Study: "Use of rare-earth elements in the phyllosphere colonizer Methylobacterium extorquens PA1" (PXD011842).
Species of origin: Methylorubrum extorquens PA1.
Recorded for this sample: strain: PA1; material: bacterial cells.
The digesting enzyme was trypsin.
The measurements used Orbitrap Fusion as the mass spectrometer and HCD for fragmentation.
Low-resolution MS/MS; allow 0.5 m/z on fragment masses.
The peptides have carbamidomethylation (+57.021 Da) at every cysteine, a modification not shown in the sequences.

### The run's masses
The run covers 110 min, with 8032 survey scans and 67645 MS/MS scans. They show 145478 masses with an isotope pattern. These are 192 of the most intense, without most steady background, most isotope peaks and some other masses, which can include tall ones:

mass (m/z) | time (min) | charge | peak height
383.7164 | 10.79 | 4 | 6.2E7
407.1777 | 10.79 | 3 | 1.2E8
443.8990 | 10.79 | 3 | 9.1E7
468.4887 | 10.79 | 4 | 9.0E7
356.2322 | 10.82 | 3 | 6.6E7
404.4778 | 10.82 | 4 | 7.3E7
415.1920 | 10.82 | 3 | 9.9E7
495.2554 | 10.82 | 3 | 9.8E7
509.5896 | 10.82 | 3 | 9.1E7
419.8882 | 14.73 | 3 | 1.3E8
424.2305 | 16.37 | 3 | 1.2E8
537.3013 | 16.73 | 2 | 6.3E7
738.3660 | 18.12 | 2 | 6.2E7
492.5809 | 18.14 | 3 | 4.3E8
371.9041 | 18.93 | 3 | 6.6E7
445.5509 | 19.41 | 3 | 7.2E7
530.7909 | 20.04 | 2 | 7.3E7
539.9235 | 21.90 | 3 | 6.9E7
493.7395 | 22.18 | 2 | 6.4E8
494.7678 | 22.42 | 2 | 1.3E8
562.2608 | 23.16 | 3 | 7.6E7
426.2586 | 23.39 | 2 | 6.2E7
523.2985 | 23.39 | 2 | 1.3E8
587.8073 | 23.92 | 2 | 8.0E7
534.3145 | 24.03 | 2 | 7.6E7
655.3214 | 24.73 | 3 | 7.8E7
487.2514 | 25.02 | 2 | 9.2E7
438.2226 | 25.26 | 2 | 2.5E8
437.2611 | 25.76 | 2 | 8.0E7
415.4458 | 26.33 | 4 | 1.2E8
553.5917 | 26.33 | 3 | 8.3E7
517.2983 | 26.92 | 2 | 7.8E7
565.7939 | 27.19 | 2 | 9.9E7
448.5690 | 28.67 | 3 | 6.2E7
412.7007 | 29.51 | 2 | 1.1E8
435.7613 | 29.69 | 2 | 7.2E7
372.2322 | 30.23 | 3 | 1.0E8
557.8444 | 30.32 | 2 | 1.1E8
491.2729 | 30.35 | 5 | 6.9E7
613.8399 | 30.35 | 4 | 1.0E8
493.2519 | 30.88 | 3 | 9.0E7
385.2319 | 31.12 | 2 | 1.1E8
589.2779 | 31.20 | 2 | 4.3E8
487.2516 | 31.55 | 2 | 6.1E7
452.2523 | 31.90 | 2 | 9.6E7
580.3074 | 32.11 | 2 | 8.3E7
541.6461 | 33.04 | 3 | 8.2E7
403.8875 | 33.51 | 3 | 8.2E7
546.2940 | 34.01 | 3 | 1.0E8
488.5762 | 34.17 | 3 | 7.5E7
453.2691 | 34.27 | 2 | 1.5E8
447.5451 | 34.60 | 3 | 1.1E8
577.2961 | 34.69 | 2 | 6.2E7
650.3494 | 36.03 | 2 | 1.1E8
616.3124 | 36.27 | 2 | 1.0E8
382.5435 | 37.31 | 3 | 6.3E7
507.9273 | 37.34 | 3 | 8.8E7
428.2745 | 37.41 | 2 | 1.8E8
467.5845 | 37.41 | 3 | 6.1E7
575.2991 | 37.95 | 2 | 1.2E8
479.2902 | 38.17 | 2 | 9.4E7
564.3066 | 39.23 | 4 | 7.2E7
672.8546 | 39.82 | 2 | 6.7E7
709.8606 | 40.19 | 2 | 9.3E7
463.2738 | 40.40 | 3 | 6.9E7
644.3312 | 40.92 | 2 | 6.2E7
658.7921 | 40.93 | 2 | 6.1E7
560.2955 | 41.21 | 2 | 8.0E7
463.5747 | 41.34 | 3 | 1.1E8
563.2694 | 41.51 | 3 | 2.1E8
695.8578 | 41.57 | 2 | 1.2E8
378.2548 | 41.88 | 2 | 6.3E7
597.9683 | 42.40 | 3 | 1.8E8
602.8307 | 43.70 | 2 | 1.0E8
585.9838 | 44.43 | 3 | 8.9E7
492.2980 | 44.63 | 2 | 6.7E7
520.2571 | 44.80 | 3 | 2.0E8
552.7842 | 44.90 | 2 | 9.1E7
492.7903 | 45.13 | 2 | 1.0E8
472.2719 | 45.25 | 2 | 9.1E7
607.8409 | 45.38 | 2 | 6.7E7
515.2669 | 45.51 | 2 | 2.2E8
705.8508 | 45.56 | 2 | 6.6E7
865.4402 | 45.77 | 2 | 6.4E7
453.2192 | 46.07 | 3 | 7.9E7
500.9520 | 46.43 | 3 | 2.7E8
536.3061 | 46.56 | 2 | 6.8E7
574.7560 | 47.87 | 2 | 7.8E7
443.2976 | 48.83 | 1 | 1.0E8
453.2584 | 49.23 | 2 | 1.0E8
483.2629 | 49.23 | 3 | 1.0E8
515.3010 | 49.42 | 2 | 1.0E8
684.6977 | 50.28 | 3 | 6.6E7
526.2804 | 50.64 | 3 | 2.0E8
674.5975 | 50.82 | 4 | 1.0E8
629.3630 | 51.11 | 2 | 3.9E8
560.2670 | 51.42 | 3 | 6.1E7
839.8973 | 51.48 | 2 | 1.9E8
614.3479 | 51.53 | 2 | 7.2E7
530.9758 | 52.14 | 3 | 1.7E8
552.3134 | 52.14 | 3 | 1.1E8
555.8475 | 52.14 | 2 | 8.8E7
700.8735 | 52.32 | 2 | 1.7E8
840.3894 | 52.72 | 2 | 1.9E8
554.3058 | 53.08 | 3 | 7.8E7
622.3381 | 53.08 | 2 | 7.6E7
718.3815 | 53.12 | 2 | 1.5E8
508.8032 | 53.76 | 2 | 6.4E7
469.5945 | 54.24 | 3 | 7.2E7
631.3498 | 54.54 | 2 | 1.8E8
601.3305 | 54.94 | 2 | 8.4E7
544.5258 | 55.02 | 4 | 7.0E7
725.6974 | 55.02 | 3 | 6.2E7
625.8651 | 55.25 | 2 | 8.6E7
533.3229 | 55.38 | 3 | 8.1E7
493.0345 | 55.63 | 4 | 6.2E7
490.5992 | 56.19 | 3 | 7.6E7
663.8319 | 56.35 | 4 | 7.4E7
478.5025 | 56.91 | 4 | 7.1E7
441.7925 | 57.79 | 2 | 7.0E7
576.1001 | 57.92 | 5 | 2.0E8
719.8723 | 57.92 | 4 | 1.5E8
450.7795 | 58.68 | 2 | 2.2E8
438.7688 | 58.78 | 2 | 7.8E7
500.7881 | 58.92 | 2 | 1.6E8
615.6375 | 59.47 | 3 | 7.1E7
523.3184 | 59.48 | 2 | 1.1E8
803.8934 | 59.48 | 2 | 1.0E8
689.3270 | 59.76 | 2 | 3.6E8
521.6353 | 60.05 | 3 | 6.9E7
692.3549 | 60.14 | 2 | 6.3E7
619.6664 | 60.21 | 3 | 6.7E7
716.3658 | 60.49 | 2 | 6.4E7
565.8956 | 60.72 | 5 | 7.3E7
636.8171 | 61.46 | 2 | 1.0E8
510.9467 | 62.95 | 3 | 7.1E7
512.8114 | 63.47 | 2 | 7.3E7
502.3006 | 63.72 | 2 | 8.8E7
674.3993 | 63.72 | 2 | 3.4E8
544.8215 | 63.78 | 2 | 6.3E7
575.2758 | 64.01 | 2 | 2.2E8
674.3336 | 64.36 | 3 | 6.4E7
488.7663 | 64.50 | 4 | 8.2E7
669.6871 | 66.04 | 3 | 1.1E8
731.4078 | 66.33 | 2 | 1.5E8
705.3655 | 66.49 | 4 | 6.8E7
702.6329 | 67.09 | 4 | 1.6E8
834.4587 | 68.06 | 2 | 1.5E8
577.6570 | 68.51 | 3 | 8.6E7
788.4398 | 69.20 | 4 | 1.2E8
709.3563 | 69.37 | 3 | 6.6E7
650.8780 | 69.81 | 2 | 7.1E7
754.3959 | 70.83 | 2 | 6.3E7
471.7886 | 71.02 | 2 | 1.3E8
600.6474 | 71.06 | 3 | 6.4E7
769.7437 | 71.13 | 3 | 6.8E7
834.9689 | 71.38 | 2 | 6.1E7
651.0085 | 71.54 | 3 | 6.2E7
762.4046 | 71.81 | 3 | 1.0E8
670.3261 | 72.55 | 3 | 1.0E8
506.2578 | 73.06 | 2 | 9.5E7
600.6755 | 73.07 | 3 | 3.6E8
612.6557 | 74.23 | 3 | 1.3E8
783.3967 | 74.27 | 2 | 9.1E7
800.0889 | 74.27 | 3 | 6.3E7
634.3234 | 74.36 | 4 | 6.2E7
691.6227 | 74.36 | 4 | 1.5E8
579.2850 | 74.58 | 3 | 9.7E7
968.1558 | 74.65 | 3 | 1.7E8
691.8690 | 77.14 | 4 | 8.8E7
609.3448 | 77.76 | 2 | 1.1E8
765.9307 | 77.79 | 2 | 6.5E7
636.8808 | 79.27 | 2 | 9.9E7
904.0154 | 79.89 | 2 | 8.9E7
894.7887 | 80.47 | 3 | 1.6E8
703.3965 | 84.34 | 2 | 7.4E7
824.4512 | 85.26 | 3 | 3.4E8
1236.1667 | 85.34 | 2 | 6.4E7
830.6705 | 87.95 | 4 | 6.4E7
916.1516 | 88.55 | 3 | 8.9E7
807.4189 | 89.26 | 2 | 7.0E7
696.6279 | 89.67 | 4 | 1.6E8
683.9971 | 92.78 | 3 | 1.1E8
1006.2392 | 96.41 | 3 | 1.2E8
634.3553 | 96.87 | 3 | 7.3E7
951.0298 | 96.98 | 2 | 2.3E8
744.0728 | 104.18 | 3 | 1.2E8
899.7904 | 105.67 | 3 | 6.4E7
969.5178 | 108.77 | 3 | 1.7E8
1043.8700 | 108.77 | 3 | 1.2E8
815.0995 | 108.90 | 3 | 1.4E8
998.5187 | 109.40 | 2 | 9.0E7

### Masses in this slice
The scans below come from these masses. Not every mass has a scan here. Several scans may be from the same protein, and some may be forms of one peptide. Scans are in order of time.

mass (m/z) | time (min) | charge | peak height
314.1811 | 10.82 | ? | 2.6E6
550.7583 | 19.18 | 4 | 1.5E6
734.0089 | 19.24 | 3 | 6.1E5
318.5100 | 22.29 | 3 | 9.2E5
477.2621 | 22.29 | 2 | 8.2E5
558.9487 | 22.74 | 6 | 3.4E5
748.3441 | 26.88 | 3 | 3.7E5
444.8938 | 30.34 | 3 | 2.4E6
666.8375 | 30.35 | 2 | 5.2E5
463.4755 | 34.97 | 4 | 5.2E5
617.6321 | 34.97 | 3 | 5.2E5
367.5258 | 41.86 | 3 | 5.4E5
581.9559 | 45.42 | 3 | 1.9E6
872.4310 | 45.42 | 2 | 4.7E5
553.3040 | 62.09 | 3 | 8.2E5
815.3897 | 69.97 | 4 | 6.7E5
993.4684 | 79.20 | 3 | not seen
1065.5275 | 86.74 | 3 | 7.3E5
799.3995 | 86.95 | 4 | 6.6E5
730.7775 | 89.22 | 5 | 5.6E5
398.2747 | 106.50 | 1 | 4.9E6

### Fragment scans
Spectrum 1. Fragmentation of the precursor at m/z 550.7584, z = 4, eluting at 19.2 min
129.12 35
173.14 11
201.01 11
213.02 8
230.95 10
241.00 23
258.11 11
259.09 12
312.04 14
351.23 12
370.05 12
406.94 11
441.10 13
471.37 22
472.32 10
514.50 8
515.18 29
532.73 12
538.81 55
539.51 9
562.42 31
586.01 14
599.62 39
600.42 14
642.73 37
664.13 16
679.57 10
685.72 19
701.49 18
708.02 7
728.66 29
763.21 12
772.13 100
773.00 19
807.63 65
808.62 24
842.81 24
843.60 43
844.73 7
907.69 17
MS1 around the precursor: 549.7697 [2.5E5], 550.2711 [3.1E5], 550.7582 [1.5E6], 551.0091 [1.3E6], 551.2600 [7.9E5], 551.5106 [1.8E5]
Candidate: GAEEEAASERPGGEETEARPK
Assignment confidence: 99%
Labelled peaks:
b(2) 129.12
b(3) 258.11
y(6)++ 351.23
y(4) 471.37
y(14)+++ 515.18
y(15)+++ 538.81
y(16)+++ 562.42
y(11)++ 586.01
y(12)++ 664.13
y(6) 701.49
y(13)++ 728.66
y(14)++ 772.13
y(15)++ 807.63
y(16)++ 842.81
y(17)++ 907.69

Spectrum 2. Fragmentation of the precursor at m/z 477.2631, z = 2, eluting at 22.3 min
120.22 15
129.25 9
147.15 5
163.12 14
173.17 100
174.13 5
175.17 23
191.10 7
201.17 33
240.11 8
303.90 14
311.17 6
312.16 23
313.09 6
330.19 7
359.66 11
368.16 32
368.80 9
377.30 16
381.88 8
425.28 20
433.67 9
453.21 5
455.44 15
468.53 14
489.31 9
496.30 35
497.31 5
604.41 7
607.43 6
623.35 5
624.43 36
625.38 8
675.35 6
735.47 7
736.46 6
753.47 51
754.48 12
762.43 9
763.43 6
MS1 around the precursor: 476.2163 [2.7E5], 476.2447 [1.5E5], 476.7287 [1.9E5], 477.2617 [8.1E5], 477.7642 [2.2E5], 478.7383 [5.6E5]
Candidate: SLEQALHR
Assignment confidence: 99%
Labelled peaks:
a(2) 173.17
y(1) 175.17
b(2) 201.17
b(3)-H2O or y(2) 312.16
b(3) 330.19
y(6)++ 377.30
y(3) 425.28
precursor-H2O++ 468.53
y(4) 496.30
y(4) iso1 497.31
y(5)-NH3 607.43
y(5) 624.43
y(6)-H2O 735.47
y(6) 753.47
y(6) iso1 754.48
b(7)-NH3 762.43

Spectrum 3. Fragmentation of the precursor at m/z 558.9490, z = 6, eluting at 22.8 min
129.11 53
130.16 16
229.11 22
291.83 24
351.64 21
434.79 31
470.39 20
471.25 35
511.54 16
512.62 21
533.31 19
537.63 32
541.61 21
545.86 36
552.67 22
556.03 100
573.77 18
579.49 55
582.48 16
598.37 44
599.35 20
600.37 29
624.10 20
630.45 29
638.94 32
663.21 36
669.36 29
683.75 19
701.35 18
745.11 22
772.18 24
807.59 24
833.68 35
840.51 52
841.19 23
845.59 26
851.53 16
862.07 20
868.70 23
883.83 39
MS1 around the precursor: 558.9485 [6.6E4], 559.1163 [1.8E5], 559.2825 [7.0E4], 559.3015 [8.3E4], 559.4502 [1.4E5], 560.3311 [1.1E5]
Compared with scan 1, the neutral mass is about 1148.65 Da heavier. Shared peaks include scan 1's y(4), y(6), y(14)++ and y(15)++.
Candidate: RPGASEAKPVRGAEEEAASERPGGEETEARPK
Assignment confidence: 90%
Labelled peaks:
a(1) or y(1)-H2O 129.11
y(4) 471.25
y(10)++ 537.63
b(17)+++ 579.49
b(6) 598.37
b(6) iso1 599.35
y(5) 600.37
b(7) 669.36
y(6) 701.35
y(14)++ 772.18
y(15)++ 807.59
b(25)+++ 840.51
y(24)+++ 851.53
b(17)++ 868.70
b(26)+++ 883.83

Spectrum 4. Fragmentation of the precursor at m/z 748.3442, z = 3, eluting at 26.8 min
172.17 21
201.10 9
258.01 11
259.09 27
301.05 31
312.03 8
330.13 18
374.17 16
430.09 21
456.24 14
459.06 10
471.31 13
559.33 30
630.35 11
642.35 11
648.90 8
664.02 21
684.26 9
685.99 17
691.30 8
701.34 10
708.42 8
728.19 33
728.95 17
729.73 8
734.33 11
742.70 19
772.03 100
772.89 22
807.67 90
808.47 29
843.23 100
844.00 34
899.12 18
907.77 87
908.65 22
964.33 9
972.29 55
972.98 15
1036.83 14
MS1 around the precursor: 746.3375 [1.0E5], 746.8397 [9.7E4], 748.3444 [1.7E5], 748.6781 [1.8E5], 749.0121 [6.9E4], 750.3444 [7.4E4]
Relative to scan 1, this peptide measures about 43.01 Da heavier. The peaks in common include that scan's y(4), y(12)++, y(13)++, y(15)++, y(16)++ and y(17)++. Shifted by that mass: scan 1's b(2) to 172.17, b(3) to 301.05.
Candidate: [Carbamyl]-GAEEEAASERPGGEETEARPK
Assignment confidence: 80%
Labelled peaks:
b(2) 172.17
b(3) 301.05
b(4) 430.09
y(4) 471.31
b(5) 559.33
b(6) 630.35
y(12)++ 664.02
y(6) or b(7) 701.34
y(13)++ 728.19
precursor-H2O+++ 742.70
y(14)++ or b(15)++ 772.03
y(15)++ 807.67
y(16)++ 843.23
y(17)++ 907.77
y(18)++ 972.29
y(19)++ 1036.83

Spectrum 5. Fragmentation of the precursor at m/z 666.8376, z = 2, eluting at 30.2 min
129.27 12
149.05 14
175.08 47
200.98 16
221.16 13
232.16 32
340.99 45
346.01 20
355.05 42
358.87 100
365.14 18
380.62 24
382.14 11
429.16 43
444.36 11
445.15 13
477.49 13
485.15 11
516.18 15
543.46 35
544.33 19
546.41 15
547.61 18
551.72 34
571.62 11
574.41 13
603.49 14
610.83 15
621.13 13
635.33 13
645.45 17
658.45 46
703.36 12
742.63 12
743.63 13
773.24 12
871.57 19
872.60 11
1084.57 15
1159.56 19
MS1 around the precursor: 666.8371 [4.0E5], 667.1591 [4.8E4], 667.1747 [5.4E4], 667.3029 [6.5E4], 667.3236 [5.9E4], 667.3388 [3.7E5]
Candidate: ACNVETDVLRR
Assignment confidence: 99%
Labelled peaks:
y(1) 175.08
b(2) 232.16
b(3) 346.01
y(6)++ 380.62
y(3) 444.36
b(4) 445.15
y(4) 543.46
y(9)++ 551.72
b(5) 574.41
y(5) 658.45
b(7)-NH3 773.24
y(9)-NH3 1084.57

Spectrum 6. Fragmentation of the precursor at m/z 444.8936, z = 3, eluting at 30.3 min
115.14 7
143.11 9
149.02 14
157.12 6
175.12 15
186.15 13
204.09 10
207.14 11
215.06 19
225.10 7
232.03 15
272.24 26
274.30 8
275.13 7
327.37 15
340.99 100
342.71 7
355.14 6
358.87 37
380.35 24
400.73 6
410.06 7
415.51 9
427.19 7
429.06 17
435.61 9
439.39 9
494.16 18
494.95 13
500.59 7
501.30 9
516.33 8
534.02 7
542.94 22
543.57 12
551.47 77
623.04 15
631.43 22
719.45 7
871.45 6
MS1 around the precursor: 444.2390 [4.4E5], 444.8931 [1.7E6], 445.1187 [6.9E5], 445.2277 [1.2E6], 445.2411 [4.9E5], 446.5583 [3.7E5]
Same neutral mass as scan 5, at another charge and at about the same time. The peaks in common include scan 5's b(2), y(1), y(4), y(6)++ and y(9)++.
Candidate: ACNVETDVLRR
Assignment confidence: 99%
Labelled peaks:
y(1)-H2O 157.12
y(1) 175.12
a(2) 204.09
b(2) 232.03
y(4)++ 272.24
y(6)++ 380.35
y(8)++ 494.16
y(4) 543.57
y(9)++ 551.47
y(10)++ 631.43

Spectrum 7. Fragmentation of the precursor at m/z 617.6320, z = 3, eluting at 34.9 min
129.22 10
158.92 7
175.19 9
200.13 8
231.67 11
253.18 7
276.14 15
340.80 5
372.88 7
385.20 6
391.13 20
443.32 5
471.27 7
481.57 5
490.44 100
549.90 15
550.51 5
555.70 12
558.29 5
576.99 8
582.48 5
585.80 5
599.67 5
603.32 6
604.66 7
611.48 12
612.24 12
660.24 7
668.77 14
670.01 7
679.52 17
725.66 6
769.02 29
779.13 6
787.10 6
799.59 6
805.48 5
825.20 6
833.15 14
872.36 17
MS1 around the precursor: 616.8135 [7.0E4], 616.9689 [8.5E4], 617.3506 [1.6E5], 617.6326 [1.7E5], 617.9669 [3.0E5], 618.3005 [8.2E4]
Candidate: DAQSLKNDPAFSDMRR
Assignment confidence: 99%
Labelled peaks:
y(1) 175.19
y(3)++ 231.67
y(8)++ 490.44
y(14)+++ 555.70
y(10)++ 604.66
y(11)++ 668.77
y(12)++ 725.66
y(13)++ 769.02
y(14)++ 833.15
b(8) 872.36

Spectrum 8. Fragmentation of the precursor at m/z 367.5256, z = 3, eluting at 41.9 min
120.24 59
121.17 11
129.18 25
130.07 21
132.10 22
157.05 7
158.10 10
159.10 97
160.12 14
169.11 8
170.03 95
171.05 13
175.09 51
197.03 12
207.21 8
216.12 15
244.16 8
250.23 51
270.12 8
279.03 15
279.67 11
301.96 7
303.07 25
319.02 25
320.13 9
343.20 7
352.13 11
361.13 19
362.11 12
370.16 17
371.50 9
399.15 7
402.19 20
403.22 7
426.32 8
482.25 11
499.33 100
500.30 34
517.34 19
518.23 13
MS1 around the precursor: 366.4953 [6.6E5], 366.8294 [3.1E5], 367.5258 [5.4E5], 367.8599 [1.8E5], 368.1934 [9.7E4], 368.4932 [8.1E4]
Candidate: WGDGWPVKR
Assignment confidence: 98%
Labelled peaks:
y(1)-H2O 157.05
immonium W 159.10
y(1) 175.09
a(2) 216.12
b(2) 244.16
y(4)++ 250.23
b(5)++ 301.96
y(2) 303.07
y(5)++ 343.20
y(3) 402.19
y(3) iso1 403.22
y(4) 499.33
y(4) iso1 500.30

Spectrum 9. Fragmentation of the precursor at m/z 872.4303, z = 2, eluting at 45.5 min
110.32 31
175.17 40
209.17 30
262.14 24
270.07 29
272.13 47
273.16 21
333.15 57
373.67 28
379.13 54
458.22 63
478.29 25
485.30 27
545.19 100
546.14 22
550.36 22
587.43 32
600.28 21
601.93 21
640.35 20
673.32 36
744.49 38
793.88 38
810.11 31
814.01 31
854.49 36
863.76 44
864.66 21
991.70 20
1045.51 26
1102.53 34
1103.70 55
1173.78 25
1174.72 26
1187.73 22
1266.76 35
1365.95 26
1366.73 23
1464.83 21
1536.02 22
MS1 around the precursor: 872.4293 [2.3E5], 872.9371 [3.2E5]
Candidate: SALADLAGDADAKPDTGR
Assignment confidence: 99%
Labelled peaks:
y(1) 175.17
b(3) 272.13
y(3) 333.15
b(5) 458.22
y(5) 545.19
y(5) iso1 546.14
y(12)++ 587.43
b(13)++ 600.28
y(6) 673.32
y(7) 744.49
y(16)++ 793.88
precursor-H2O++ 863.76
y(10) 1045.51
y(11) 1102.53

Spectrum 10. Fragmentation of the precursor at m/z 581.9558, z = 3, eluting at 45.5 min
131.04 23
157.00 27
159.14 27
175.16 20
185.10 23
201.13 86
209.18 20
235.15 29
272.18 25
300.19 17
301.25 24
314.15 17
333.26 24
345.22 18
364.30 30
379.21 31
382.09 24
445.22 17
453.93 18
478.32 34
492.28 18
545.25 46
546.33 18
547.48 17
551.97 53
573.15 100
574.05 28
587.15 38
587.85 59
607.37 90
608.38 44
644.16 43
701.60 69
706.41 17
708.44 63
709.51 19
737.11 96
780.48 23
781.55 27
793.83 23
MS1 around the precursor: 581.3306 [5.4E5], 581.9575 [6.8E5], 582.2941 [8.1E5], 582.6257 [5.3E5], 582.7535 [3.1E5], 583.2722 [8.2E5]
The same neutral mass as scan 9, at another charge and at about the same time. The peaks in common include that scan's b(3), y(1), y(3), y(5), y(12)++ and y(16)++.
Candidate: SALADLAGDADAKPDTGR
Assignment confidence: 99%
Labelled peaks:
a(2) 131.04
b(2) 159.14
y(1) 175.16
b(3) 272.18
y(3) 333.26
y(5) 545.25
y(5) iso1 546.33
y(11)++ 551.97
y(12)++ 587.15
y(13)++ 644.16
y(14)++ 701.60
b(15)++ 706.41
y(15)++ 737.11
y(16)++ 793.83

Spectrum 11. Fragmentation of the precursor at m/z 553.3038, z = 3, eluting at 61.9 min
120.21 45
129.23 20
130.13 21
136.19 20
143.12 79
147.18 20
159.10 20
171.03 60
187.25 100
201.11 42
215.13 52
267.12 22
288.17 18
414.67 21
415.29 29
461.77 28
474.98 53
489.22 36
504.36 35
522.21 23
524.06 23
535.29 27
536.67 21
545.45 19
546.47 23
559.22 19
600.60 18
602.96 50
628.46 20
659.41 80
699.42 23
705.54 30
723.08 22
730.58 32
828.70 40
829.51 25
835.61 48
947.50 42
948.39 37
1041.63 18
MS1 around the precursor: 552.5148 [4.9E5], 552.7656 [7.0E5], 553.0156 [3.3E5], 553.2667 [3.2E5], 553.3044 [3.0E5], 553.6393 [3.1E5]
Candidate: no reliable match

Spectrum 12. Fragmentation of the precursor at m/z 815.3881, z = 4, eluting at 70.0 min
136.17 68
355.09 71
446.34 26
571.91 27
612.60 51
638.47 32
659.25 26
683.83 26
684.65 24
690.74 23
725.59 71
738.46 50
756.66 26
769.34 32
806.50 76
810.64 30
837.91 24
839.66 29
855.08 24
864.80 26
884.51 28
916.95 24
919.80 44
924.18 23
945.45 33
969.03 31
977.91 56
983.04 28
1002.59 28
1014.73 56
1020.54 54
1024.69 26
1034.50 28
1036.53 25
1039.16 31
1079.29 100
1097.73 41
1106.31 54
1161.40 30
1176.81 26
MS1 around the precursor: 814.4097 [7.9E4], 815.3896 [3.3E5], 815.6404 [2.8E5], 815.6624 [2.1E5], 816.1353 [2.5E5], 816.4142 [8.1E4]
Candidate: ESHAAYFLQEQDMTRYDAVNYISHGIAK as its M+1 isotope
Assignment confidence: 65%
Not ruled out: ESHAAYFLQEQDMTR[Deamidated]YDAVNYISHGIAK [5%]
Labelled peaks for the first candidate:
immonium Y 136.17
y(6) 612.60
b(6) 659.25
y(7) 725.59
b(7) 806.50
b(8) or y(16)++ 919.80
y(24)+++ 945.45
y(17)++ 977.91
y(9) 1002.59
b(17)-H2O++ 1034.50
b(18)++ 1079.29
y(19)++ 1106.31
b(10) or b(20)-H2O++ 1176.81

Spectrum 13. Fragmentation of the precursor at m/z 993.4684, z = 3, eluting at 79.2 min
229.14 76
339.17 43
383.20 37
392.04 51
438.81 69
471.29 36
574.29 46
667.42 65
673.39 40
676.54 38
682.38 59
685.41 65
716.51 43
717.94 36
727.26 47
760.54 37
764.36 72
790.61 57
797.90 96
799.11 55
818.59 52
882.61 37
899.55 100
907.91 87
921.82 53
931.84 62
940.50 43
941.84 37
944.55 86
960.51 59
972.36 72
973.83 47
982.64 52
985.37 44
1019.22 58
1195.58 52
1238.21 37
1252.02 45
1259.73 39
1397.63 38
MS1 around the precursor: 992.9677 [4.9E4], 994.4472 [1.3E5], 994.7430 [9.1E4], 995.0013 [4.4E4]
Candidate: not identified

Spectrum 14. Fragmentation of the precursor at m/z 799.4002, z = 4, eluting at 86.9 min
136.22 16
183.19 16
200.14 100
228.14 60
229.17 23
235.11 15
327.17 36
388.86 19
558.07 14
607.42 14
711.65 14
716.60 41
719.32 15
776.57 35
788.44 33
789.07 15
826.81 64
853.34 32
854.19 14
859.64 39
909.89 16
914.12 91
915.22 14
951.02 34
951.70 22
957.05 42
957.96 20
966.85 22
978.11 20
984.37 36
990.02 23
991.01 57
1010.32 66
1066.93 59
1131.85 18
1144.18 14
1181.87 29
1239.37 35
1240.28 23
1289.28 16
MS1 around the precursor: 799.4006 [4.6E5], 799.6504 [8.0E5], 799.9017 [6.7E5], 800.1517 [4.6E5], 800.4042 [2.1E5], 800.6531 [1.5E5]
Candidate: NLVEYVDTELSNLTGDGRQDAKPTAGFQR
Assignment confidence: 90%
Labelled peaks:
immonium Y 136.22
a(2) 200.14
b(2) 228.14
b(3) 327.17
y(7)++ 388.86
y(20)+++ 711.65
y(13)++ 716.60
y(7) 776.57
y(22)+++ 788.44
y(23)+++ 826.81
y(16)++ 853.34
y(24)+++ 859.64
y(17)++ or b(26)-H2O+++ 909.89
y(25)+++ 914.12
y(26)+++ 957.05
y(18)++ 966.85
y(27)+++ 990.02
y(19)++ 1010.32
y(20)++ 1066.93
y(22)++ 1181.87
y(23)++ 1239.37

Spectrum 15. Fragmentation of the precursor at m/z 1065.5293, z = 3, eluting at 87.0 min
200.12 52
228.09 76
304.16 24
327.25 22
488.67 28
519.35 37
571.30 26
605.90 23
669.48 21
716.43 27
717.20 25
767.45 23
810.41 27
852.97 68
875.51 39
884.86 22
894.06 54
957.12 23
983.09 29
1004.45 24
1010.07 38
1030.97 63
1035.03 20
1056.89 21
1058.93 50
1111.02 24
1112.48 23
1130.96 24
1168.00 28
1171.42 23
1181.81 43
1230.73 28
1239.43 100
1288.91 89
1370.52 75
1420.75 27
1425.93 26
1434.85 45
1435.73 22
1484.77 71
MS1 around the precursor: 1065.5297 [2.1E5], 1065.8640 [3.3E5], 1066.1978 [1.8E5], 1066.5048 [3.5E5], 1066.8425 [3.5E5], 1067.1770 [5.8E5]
Same neutral mass as scan 14, at another charge and at about the same time. Shared peaks include that scan's b(2), b(3), y(13)++, y(16)++, y(19)++, y(22)++, y(23)++ and y(26)+++.
Candidate: NLVEYVDTELSNLTGDGRQDAKPTAGFQR
Assignment confidence: 90%
Labelled peaks:
a(2) 200.12
b(2) 228.09
b(3) 327.25
y(9)++ 488.67
y(13)++ 716.43
y(16)++ 852.97
y(26)+++ 957.12
y(19)++ 1010.07
y(21)++ 1130.96
y(22)++ 1181.81
y(23)++ 1239.43
y(24)++ 1288.91
y(25)++ 1370.52
y(26)-H2O++ 1425.93
y(26)++ 1434.85

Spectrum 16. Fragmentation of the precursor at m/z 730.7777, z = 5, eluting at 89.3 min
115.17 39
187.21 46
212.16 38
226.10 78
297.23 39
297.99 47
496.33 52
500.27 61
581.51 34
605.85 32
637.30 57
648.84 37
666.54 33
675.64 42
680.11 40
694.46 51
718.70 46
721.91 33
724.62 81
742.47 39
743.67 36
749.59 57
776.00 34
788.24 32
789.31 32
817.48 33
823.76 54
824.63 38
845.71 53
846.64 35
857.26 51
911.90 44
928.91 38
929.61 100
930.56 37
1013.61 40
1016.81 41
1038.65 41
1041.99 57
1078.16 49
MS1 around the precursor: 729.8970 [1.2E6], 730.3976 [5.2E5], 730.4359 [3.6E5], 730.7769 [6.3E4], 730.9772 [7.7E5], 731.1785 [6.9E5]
Candidate: AGPAPEGGRPVAVFLHAWGAPNPQAYGAWIDHLAR
Assignment confidence: 90%
Labelled peaks:
b(3) 226.10
b(4) 297.23
y(4) 496.33
b(8) 637.30
b(22)+++ 718.70
y(13)++ 749.59
b(25)+++ 817.48
y(9) 1038.65

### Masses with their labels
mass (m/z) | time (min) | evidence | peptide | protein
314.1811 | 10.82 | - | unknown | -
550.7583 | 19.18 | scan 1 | GAEEEAASERPGGEETEARPK | clpA
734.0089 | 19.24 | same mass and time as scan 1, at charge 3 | GAEEEAASERPGGEETEARPK | clpA
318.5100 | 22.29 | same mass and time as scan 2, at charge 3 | SLEQALHR | clpA
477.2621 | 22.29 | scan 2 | SLEQALHR | clpA
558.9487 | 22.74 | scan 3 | RPGASEAKPVRGAEEEAASERPGGEETEARPK | clpA
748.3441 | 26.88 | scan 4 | [Carbamyl]-GAEEEAASERPGGEETEARPK (uncertain) | clpA, if the peptide is right
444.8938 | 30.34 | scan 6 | ACNVETDVLRR | clpA
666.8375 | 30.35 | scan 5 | ACNVETDVLRR | clpA
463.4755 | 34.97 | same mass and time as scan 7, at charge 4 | DAQSLKNDPAFSDMRR | Alpha/beta hydrolase (A0A2N9AND5)
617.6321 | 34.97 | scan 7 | DAQSLKNDPAFSDMRR | Alpha/beta hydrolase (A0A2N9AND5)
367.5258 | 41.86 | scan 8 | WGDGWPVKR | Alpha/beta hydrolase (A0A2N9AND5)
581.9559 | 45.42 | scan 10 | SALADLAGDADAKPDTGR | Alpha/beta hydrolase (A0A2N9AND5)
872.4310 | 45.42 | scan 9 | SALADLAGDADAKPDTGR | Alpha/beta hydrolase (A0A2N9AND5)
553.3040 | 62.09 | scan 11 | unknown | -
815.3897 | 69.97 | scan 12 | ESHAAYFLQEQDMTRYDAVNYISHGIAK as its M+1 isotope (uncertain) | clpA, if the peptide is right
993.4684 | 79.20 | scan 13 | unknown | -
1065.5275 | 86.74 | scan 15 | NLVEYVDTELSNLTGDGRQDAKPTAGFQR | clpA
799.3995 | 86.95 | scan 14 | NLVEYVDTELSNLTGDGRQDAKPTAGFQR | clpA
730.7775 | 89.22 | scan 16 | AGPAPEGGRPVAVFLHAWGAPNPQAYGAWIDHLAR | Alpha/beta hydrolase (A0A2N9AND5)
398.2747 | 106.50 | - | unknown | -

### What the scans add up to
- Scans 1, 2, 3, 5, 6, 14 and 15: 5 peptides of ATP-dependent Clp protease ATP-binding subunit ClpA (clpA, A0A1S1P5W2, Methylorubrum extorquens). These scans cover residues 7-14, 48-87 and 146-177 of its 827 residues. Scans 4 and 12 may belong here too.
- Scans 7, 8, 9, 10 and 16: 4 peptides of Alpha/beta hydrolase (TK0001_2256, A0A2N9AND5, Methylorubrum extorquens). These scans cover residues 68-102, 133-150 and 339-363 of its 380 residues.